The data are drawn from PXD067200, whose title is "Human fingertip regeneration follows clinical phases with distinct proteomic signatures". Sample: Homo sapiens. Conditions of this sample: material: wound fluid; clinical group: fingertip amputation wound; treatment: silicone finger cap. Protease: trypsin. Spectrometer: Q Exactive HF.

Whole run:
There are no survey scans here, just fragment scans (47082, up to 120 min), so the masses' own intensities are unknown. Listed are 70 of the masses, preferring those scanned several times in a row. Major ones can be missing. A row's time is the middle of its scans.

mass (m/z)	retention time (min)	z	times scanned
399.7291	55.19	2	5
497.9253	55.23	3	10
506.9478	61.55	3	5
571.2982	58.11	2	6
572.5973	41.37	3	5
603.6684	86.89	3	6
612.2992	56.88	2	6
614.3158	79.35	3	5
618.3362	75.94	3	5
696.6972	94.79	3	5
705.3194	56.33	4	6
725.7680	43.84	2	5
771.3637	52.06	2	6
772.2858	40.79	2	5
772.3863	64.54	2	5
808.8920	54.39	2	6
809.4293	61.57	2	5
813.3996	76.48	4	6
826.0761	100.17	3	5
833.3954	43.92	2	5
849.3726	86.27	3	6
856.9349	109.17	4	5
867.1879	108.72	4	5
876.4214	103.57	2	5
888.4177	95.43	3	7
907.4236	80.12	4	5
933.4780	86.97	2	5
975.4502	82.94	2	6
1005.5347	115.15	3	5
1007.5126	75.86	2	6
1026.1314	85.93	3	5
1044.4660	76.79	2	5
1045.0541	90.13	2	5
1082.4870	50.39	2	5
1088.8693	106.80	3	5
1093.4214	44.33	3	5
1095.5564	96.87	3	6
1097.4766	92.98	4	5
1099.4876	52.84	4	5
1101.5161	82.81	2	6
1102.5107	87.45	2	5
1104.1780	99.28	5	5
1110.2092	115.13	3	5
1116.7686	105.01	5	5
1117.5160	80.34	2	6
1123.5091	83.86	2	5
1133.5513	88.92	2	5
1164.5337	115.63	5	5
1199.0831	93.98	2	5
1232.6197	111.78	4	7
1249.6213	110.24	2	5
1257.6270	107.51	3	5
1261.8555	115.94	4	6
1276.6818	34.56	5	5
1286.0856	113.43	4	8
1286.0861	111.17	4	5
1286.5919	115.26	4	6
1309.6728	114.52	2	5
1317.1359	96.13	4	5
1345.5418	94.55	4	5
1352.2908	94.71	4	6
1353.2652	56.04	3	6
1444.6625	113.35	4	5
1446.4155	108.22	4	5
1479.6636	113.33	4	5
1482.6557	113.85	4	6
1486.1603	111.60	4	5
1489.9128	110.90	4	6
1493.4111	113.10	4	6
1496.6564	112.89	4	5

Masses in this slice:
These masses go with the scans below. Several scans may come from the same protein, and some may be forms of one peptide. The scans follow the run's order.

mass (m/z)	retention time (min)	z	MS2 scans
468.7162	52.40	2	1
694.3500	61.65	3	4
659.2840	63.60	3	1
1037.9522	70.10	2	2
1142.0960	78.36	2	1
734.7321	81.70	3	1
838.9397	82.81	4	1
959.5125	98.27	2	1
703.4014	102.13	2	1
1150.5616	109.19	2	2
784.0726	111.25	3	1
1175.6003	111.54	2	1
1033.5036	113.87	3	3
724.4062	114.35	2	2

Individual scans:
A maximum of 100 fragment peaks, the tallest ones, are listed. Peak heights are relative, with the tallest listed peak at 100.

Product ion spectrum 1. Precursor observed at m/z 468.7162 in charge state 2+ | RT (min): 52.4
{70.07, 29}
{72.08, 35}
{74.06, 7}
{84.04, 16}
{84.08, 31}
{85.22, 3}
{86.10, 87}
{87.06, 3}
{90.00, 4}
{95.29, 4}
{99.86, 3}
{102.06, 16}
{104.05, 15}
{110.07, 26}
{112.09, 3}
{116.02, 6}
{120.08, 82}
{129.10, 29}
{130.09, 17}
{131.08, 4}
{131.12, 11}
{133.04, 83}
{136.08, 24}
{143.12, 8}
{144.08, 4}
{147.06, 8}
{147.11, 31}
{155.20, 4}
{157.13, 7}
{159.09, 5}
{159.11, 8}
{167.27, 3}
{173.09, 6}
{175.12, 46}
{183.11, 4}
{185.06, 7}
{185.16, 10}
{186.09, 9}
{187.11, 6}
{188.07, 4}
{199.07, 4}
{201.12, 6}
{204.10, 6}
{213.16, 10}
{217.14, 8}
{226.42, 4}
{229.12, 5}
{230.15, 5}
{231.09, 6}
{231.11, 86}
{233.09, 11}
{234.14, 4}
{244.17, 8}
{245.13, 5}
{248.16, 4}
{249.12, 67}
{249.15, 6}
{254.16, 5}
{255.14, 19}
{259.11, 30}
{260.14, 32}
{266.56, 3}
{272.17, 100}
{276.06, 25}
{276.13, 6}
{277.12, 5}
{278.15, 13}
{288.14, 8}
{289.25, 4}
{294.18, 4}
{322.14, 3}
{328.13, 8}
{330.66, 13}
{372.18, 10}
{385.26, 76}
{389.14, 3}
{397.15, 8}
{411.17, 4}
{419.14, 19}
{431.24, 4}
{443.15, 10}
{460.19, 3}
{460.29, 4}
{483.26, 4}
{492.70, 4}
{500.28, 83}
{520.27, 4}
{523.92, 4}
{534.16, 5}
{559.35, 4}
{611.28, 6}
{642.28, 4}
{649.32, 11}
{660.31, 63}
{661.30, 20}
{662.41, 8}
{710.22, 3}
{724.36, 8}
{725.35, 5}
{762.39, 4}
Identified fragments:
ion	m/z
y1 +R	175.12
y2 +P	272.17
y3 +L	385.26
y4 +D	500.28
y5 +C[Carbamidomethyl]	660.31
y5++	330.66
b2 +EF	277.12
y2-H2O	254.16
y2-NH3	255.14
b2-H2O	259.11
b3-H2O	419.14
b4-H2O	534.16
a1	102.06
a2	249.12
internal DL-CO	201.12
internal DL	229.12
internal C[Carbamidomethyl]D	276.06
imm(P)	70.07
imm(E-H2O)	84.04
imm(L/I)	86.10
imm(R-NH3)	112.09
imm(F)	120.08
imm(C(cam))	133.04
Candidate: EFC[Carbamidomethyl]DLPR, probability 98%

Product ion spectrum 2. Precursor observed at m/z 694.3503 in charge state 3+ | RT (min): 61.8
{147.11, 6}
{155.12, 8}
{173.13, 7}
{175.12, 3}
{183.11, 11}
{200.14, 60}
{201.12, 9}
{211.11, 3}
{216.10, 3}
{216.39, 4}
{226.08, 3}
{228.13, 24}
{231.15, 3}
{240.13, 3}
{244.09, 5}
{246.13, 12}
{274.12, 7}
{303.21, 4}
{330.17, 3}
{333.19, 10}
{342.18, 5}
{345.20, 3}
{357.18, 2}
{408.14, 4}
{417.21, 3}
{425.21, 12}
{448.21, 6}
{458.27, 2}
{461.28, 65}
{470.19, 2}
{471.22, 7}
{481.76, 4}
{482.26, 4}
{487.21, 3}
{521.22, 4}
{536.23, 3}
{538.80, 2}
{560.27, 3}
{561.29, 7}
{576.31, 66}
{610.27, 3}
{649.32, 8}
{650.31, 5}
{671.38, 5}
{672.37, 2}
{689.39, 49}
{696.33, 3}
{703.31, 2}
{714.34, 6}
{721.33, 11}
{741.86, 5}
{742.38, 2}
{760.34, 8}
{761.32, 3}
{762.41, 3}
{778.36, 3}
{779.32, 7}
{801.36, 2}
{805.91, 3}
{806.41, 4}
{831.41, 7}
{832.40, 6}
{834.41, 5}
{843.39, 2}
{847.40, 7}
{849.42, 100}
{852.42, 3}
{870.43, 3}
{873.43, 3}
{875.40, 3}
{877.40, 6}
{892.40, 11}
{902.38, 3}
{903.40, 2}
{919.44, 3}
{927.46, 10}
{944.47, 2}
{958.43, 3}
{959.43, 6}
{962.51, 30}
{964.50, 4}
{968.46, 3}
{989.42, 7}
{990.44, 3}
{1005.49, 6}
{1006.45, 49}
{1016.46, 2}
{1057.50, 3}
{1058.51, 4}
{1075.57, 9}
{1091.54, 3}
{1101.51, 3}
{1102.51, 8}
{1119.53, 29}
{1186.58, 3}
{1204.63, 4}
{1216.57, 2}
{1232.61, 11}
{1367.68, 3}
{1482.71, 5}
Identified fragments:
ion	m/z
y1 +K	147.11
y2 +R	303.21
y4 +GT	461.28
y4++	231.15
y5 +D	576.31
y6 +L	689.39
y6++	345.20
y7 +C[Carbamidomethyl]	849.42
y7++	425.21
y8 +L	962.51
y8++	481.76
y10 +EL	1204.63
y12 +DY	1482.71
y12++	741.86
y13++ +K	805.91
y14++ +E	870.43
y15++ +N	927.46
b2 +NL	228.13
b3 +N	342.18
b4 +E	471.22
b6 +KD	714.34
b7 +Y	877.40
b8 +E	1006.45
b9 +L	1119.53
b9++	560.27
b10 +L	1232.61
y6-H2O	671.38
y6-NH3	672.37
y7-H2O	831.41
y7-NH3	832.40
b2-NH3	211.11
b6-H2O	696.33
b8-NH3	989.42
b9-H2O	1101.51
b9-NH3	1102.51
a2	200.14
a9	1091.54
internal NE-CO	216.10
internal NE-H2O	226.08
internal NE	244.09
internal LC[Carbamidomethyl]-CO	246.13
internal LC[Carbamidomethyl]	274.12
internal LNE	357.18
internal DYE	408.14
internal NEKD	487.21
internal DYEL	521.22
internal EKDY	536.23
y8++ M+1	482.26
y13++ M+1	806.41
Candidate: NLNEKDYELLC[Carbamidomethyl]LDGTRK, probability 90%

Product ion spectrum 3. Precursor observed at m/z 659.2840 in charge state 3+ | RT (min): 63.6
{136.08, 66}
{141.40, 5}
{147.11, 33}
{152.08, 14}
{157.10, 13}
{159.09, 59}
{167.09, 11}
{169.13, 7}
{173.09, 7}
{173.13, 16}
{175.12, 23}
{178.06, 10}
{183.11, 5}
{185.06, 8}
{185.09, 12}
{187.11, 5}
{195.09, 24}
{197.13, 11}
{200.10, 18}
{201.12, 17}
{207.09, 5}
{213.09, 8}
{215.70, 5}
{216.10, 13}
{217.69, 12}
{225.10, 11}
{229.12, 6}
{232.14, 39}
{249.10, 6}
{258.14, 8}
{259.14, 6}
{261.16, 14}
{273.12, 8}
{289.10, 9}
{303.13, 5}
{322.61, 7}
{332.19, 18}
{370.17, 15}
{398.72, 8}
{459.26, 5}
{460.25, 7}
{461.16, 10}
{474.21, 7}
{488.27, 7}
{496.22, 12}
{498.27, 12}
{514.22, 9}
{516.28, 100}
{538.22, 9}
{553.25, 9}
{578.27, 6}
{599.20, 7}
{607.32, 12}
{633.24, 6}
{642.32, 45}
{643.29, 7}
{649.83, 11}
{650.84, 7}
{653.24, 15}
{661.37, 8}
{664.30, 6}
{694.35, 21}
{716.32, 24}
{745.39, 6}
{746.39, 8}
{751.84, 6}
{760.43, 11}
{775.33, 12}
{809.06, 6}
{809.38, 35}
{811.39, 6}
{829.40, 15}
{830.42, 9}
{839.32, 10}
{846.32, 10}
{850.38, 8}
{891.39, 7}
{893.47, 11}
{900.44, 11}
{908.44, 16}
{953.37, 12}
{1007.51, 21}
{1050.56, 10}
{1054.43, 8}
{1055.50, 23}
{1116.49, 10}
Identified fragments:
ion	m/z
y1 +R	175.12
y2 +G	232.14
y4 +LD	460.25
y5 +F	607.32
y6 +S	694.35
y7 +D	809.38
y8 +V	908.44
y9 +F	1055.50
y15++	891.39
b2 +GH	195.09
b6	633.24
b8++ +C[Carbamidomethyl]Q	461.16
a2	167.09
Candidate: GHGEDHC[Carbamidomethyl]QFVDSFLDGR, probability 99%

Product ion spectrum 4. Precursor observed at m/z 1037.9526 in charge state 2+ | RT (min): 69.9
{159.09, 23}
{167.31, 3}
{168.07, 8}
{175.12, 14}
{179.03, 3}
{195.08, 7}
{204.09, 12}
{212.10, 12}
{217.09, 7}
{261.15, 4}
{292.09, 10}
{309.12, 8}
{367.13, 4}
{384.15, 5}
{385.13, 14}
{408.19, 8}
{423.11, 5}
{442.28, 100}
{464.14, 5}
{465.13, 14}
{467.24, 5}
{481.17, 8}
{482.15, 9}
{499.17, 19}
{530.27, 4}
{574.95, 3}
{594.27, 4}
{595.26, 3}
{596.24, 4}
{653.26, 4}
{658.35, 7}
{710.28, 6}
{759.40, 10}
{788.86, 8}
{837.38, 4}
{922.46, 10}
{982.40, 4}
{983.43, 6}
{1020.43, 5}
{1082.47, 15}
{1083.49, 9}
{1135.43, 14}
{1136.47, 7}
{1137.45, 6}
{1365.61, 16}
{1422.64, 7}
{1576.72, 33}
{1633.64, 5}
Identified fragments:
ion	m/z
y1 +R	175.12
y4 +PAV	442.28
y6 +TD	658.35
y7 +T	759.40
y8 +Y	922.46
y9 +C[Carbamidomethyl]	1082.47
y11 +PW	1365.61
y12 +G	1422.64
y14 +PG	1576.72
y14++	788.86
b2 +NP	212.10
b4 +DG	384.15
b5 +D	499.17
b6 +P	596.24
b7 +G	653.26
b8 +G	710.28
b15	1633.64
y15-H2O++	837.38
b2-NH3	195.08
b3-H2O	309.12
b4-NH3	367.13
b5-H2O	481.17
b5-NH3	482.15
b11-H2O	1135.43
internal PDGD	385.13
imm(W)	159.09
Candidate: NPDGDPGGPWC[Carbamidomethyl]YTTDPAVR, probability 99%

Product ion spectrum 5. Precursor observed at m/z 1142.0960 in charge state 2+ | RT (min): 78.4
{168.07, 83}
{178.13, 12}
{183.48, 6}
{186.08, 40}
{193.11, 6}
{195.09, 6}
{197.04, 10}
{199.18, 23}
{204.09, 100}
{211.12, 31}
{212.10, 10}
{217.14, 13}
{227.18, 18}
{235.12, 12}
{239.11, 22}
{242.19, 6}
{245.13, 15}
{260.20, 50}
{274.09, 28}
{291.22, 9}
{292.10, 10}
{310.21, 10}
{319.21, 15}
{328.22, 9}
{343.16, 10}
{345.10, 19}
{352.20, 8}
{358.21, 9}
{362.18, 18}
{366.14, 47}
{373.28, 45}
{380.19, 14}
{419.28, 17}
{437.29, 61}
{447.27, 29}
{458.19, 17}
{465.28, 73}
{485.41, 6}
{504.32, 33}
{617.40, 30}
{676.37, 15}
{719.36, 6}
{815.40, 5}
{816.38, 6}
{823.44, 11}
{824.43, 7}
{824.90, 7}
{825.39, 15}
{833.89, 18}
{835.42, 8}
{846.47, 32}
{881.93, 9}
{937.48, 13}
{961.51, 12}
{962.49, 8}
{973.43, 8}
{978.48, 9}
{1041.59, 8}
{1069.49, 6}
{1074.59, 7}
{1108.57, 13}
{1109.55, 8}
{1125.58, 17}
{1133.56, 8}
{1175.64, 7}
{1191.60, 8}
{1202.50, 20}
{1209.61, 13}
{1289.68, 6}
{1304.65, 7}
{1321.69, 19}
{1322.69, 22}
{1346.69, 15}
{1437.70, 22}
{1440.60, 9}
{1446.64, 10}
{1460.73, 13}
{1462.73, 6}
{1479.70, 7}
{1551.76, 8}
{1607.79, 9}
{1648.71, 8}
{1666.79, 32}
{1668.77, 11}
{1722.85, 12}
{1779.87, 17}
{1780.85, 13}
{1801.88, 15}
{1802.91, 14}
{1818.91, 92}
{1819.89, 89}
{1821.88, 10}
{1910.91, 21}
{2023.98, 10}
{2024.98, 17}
Identified fragments:
ion	m/z
y2 +IK	260.20
y3 +L	373.28
y4 +M	504.32
y5 +I	617.40
y7 +ND	846.47
y8 +D	961.51
y9 +L	1074.59
y10 +T	1175.64
y11 +N	1289.68
y12 +G	1346.69
y13 +N	1460.73
y14 +F	1607.79
y16 +PN	1818.91
y17++ +H	978.48
b2 +II	227.18
b3 +T	328.22
b4 +H	465.28
b6 +PN	676.37
b7 +F	823.44
b8 +N	937.48
b10 +GN	1108.57
b11 +T	1209.61
b12 +L	1322.69
b13 +D	1437.70
b13++	719.36
b14 +N	1551.76
b15 +D	1666.79
b15++	833.89
b16 +I	1779.87
b17 +M	1910.91
b18 +L	2023.98
y2-H2O	242.19
y16-NH3	1801.88
b3-H2O	310.21
b4-H2O	447.27
b11-H2O	1191.60
b12-H2O	1304.65
b15-H2O++	824.90
b15-NH3++	825.39
b16-NH3++	881.93
a2	199.18
a4	437.29
precursor-NH3++	1133.56
internal TH-CO	211.12
internal PN	212.10
internal IM-CO	217.14
internal HP	235.12
internal TH	239.11
internal IM	245.13
internal LDN	343.16
internal DND	345.10
internal ITH	352.20
internal IML	358.21
internal LDND	458.19
b18 M+1	2024.98
Candidate: IITHPNFNGNTLDNDIMLIK, probability 99%

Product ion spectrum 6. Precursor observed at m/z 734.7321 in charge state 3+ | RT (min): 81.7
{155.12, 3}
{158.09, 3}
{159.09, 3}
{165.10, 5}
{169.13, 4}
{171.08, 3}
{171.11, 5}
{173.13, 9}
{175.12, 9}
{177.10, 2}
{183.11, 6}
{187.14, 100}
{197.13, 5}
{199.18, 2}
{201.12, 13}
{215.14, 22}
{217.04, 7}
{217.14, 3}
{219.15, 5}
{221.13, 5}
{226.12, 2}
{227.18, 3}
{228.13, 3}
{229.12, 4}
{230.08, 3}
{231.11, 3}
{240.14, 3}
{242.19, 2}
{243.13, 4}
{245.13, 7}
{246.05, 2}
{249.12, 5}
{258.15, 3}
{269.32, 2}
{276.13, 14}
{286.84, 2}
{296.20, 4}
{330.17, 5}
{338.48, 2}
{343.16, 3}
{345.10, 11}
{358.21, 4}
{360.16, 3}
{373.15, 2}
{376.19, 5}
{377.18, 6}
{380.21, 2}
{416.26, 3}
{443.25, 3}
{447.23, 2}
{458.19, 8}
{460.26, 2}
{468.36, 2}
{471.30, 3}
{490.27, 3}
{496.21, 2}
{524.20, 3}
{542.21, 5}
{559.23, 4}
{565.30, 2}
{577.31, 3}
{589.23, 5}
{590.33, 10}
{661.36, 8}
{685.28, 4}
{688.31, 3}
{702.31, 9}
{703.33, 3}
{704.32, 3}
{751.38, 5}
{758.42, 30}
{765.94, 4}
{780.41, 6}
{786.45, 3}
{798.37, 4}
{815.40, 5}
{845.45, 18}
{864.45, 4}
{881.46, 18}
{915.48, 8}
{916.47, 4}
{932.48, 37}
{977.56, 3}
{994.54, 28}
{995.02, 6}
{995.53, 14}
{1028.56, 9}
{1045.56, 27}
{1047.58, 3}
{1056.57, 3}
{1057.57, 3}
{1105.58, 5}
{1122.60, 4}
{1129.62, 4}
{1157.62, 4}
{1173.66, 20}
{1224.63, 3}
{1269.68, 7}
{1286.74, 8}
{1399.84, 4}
Identified fragments:
ion	m/z
y1 +R	175.12
y3 +NS	376.19
y5 +TL	590.33
y6 +A	661.36
y7 +P	758.42
y8 +S	845.45
y9 +S	932.48
y10 +L	1045.56
y11 +K	1173.66
y12 +I	1286.74
y13 +L	1399.84
y14++ +M	765.94
y18++	994.54
b2 +TL	215.14
b5 +DND	559.23
b10	1157.62
y1-NH3	158.09
b2-H2O	197.13
b5-NH3	542.21
a2	187.14
a10	1129.62
internal LS-CO	173.13
internal LS-H2O	183.11
internal LI-CO	199.18
internal LS	201.12
internal IM-CO	217.14
internal LI	227.18
internal LN	228.13
internal LD	229.12
internal DN	230.08
internal IK	242.19
internal IM	245.13
internal LDN	343.16
internal DND	345.10
internal IML	358.21
internal DIM	360.16
internal LDND	458.19
internal IMLI	471.30
Candidate: TLDNDIMLIKLSSPATLNSR, probability 99%

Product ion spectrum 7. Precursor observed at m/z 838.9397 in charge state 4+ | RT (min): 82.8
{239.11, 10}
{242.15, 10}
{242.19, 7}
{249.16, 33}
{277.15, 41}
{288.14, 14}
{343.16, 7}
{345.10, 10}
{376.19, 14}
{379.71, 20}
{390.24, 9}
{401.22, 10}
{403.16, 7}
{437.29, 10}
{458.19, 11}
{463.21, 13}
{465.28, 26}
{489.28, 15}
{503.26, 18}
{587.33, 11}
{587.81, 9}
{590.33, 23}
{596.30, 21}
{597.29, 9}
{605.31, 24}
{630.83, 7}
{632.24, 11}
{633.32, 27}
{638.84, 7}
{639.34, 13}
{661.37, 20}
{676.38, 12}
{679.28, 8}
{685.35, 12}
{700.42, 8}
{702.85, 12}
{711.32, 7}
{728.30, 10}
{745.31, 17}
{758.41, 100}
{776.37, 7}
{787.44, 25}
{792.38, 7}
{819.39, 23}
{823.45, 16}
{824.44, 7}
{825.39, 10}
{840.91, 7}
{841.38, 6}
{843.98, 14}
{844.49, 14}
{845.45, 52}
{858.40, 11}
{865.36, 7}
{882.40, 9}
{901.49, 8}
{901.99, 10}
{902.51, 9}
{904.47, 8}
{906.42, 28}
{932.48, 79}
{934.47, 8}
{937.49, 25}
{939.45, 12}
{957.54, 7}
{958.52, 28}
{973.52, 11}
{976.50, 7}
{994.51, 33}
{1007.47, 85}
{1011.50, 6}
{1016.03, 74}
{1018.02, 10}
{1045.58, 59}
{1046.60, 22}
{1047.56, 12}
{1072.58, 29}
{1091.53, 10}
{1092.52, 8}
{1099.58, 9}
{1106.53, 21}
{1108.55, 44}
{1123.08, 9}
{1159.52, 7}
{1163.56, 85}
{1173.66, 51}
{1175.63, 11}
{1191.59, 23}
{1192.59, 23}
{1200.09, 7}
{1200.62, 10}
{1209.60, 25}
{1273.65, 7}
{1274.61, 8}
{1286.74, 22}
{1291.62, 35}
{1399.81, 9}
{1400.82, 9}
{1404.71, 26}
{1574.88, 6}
Identified fragments: nothing assigned
Candidate: unknown

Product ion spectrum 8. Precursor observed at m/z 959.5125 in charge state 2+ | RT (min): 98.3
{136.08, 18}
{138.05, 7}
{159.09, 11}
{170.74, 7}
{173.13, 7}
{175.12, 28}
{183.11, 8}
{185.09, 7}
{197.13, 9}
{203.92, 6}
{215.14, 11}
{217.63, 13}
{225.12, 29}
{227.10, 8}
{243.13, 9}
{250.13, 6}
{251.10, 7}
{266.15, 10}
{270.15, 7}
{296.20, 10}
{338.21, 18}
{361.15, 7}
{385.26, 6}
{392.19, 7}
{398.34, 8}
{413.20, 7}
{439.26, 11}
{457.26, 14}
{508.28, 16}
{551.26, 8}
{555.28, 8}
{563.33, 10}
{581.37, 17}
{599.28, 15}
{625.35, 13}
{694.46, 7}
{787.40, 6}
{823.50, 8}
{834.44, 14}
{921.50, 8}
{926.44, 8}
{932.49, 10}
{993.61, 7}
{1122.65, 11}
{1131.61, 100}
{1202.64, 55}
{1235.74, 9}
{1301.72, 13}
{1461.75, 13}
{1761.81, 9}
Identified fragments:
ion	m/z
y1 +R	175.12
y4 +FQL	563.33
y7 +GVD	834.44
y8 +S	921.50
y10 +PL	1131.61
y11 +A	1202.64
y12 +V	1301.72
y13 +C[Carbamidomethyl]	1461.75
b2 +[Acetyl]-VT	243.13
b4 +LT	457.26
b7 +C[Carbamidomethyl]VA	787.40
b2-H2O	225.12
b3-H2O	338.21
b4-H2O	439.26
b5-H2O	599.28
a2	215.14
internal TC[Carbamidomethyl]V	361.15
Candidate: [Acetyl]-VTLTC[Carbamidomethyl]VAPLSGVDFQLR, probability 80%

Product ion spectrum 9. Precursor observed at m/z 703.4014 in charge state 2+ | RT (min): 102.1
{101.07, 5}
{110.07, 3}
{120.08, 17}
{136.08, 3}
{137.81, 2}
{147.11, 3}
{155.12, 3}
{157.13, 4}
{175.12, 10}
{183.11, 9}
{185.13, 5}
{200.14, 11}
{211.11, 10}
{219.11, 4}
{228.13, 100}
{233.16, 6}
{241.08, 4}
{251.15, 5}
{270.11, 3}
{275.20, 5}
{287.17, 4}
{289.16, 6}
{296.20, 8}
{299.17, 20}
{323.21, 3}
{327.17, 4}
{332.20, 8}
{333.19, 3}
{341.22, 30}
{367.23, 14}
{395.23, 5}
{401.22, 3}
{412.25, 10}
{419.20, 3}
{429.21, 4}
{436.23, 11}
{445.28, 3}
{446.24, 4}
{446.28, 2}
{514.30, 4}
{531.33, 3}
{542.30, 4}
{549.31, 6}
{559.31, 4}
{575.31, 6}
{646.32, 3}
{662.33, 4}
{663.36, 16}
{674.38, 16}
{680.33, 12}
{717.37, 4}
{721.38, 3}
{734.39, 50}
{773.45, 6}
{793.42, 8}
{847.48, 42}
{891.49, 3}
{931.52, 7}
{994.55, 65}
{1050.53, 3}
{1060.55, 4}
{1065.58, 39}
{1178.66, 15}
Identified fragments:
ion	m/z
y1 +R	175.12
y2 +N	289.16
y3 +F	436.23
y4 +L	549.31
y5 +N	663.36
y6 +A	734.39
y7 +I	847.48
y8 +F	994.55
y9 +A	1065.58
y10 +L	1178.66
b2 +LN	228.13
b3 +L	341.22
b4 +A	412.25
y3-NH3	419.20
y6-NH3	717.37
b2-NH3	211.11
b3-H2O	323.21
b4-NH3	395.23
b5-NH3	542.30
a2	200.14
internal LA-CO	157.13
internal LA	185.13
internal AF	219.11
internal NLA	299.17
internal LAF	332.20
internal LAFI	445.28
imm(F)	120.08
Candidate: LNLAFIANLFNR, probability 99%
Further peaks fit a co-eluting peptide: LHTEAQIQEEGTVVELTGR, 3+, precursor 704.03. Ions: b2 251.15, y5 575.31, y6 674.38, b6 680.33, y7 773.45, b7 793.42, y9 931.52, b9 1050.53

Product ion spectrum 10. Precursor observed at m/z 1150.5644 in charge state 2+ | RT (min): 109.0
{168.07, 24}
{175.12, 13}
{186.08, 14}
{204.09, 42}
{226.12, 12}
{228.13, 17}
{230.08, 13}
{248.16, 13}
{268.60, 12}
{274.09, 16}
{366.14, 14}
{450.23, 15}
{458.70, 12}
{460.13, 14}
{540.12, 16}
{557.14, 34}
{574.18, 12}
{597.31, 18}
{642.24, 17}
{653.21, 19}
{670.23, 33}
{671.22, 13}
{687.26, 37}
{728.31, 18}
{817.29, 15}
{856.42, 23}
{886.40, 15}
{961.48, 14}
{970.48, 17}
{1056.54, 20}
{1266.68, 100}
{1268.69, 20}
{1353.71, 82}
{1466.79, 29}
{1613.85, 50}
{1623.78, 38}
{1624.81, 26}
Identified fragments:
ion	m/z
y2 +TK	248.16
y4 +AM	450.23
y5 +F	597.31
y8 +STA	856.42
y10 +SI	1056.54
y12 +PL	1266.68
y13 +S	1353.71
y14 +L	1466.79
y15 +F	1613.85
b2 +ND	230.08
b4 +N[Deamidated]D	460.13
b5 +N	574.18
b6 +I	687.26
b5-NH3	557.14
b6-NH3	670.23
b7-NH3	817.29
internal NI	228.13
Candidate: NDN[Deamidated]DNIFLSPLSISTAFAMTK, probability 90%

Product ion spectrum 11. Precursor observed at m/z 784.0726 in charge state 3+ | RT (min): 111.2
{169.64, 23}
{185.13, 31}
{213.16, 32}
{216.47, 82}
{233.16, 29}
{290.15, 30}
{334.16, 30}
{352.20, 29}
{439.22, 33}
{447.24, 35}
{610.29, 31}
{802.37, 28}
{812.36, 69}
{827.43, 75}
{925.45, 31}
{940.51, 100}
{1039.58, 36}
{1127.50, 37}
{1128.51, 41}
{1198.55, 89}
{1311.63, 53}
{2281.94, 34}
Identified fragments:
ion	m/z
y3 +YEK	439.22
y6 +FQL	827.43
y7 +I	940.51
y8 +V	1039.58
b3 +VN[Ammonia-loss]H	334.16
b4 +L	447.24
b5 +Y	610.29
b7 +SD	812.36
b8 +L	925.45
b10 +SD	1127.50
b11 +A	1198.55
b12 +L	1311.63
internal AL	185.13
b10 M+1	1128.51
Candidate: VN[Ammonia-loss]HLYSDLSDALVIFQLYEK, probability 70%

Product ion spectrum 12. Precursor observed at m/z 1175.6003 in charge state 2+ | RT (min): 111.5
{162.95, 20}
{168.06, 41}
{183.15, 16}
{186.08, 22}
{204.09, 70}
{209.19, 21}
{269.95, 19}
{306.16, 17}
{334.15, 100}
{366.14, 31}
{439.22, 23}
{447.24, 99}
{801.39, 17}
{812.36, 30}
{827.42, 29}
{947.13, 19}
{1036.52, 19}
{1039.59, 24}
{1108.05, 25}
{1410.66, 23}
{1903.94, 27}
Identified fragments:
ion	m/z
y3 +YEK	439.22
y6 +FQL	827.42
y8 +VI	1039.59
y16	1903.94
b3 +VN[Ammonia-loss]H	334.15
b4 +L	447.24
b7 +YSD	812.36
b13	1410.66
a3	306.16
Candidate: VN[Ammonia-loss]HLYSDLSDALVIFQLYEK, probability 40%

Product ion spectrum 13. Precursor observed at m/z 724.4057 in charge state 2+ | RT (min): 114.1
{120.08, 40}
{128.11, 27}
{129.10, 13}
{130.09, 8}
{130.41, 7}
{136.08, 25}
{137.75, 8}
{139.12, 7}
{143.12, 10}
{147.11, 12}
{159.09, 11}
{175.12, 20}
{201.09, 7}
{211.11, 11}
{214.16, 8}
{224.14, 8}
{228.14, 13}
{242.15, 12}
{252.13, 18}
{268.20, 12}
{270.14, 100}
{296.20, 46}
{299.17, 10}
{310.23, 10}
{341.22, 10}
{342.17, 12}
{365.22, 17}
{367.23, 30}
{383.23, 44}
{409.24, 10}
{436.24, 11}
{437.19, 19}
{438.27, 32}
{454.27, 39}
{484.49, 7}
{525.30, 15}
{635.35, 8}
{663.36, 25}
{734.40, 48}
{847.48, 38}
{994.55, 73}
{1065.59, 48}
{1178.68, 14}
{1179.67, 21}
Compared with scan 9, this peptide measures about 42.01 Da heavier. The peaks in common include that scan's y1, y5, y6, y7, y8, y9 and y10. Shifted by that mass: scan 9's b2 to 270.14, b3 to 383.23, b4 to 454.27.
Identified fragments:
ion	m/z
y1 +R	175.12
y5	663.36
y6 +A	734.40
y7 +I	847.48
y8 +F	994.55
y9 +A	1065.59
y10 +L	1178.68
b2 +[Acetyl]-LN	270.14
b3 +L	383.23
b4 +A	454.27
b2-H2O	252.13
b3-H2O	365.22
a1	128.11
a2	242.15
internal NL	228.14
internal NLA	299.17
imm(F)	120.08
Candidate: [Acetyl]-LNLAFIANLFNR, probability 85%

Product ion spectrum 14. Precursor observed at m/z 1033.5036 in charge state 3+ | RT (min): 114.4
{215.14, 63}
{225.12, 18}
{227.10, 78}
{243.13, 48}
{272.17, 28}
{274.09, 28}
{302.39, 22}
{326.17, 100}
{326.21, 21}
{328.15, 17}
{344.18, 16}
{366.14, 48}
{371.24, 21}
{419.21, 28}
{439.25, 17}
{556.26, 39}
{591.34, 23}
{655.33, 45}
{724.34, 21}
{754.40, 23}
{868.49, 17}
Identified fragments:
ion	m/z
y2 +PR	272.17
y3 +M[Oxidation]	419.21
y4 +H	556.26
y5 +V	655.33
y6 +V	754.40
b2 +EL	243.13
b3 +T	344.18
y5-CH4SO	591.34
b2-H2O	225.12
b3-H2O	326.17
a2	215.14
internal PE	227.10
internal TPE	328.15
Candidate: ELTPEVLQEWLDELEEM[Oxidation]MLVVHM[Oxidation]PR, probability 50%; or ELTPEVLQEWLDELEEMM[Oxidation]LVVHM[Oxidation]PR, probability 40%

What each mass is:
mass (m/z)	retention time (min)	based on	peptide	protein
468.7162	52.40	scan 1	EFC[Carbamidomethyl]DLPR	MST1 (or a close relative)
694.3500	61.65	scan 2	NLNEKDYELLC[Carbamidomethyl]LDGTRK	-
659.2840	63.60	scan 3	GHGEDHC[Carbamidomethyl]QFVDSFLDGR	ABI3BP
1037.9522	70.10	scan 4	NPDGDPGGPWC[Carbamidomethyl]YTTDPAVR	MST1
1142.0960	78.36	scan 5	IITHPNFNGNTLDNDIMLIK	Trypsin (P00761) of Sus scrofa, a contaminant
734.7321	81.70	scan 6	TLDNDIMLIKLSSPATLNSR	Trypsin (P00761) of Sus scrofa, a contaminant
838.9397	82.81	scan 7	unlabelled	-
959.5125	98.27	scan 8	[Acetyl]-VTLTC[Carbamidomethyl]VAPLSGVDFQLR (uncertain)	A1BG, if the peptide is right
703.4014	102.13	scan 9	LNLAFIANLFNR	LCP1
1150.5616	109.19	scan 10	NDN[Deamidated]DNIFLSPLSISTAFAMTK	SERPINC1
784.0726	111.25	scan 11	VN[Ammonia-loss]HLYSDLSDALVIFQLYEK (uncertain)	LCP1, if the peptide is right
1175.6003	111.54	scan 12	VN[Ammonia-loss]HLYSDLSDALVIFQLYEK (only a guess)	LCP1, if the peptide is right
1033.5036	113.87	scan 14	ELTPEVLQEWLDELEEM[Oxidation]MLVVHM[Oxidation]PR (site uncertain)	SERPINC1
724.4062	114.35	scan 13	[Acetyl]-LNLAFIANLFNR	LCP1

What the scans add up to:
- Scans 1 and 4: 2 peptides of Hepatocyte growth factor-like protein (MST1, P26927). These scans cover residues 159-177 and 261-267 of its 711 residues. 1 of the peptides could also come from a close relative.
- Scans 5 and 6: 2 peptides of Trypsin (P00761, Sus scrofa), a common contaminant. These scans cover residues 78-107 of its 231 residues.
- Scans 10 and 14: 2 peptides of Antithrombin-III (SERPINC1, P01008). These scans cover residues 103-123 and 330-354 of its 464 residues.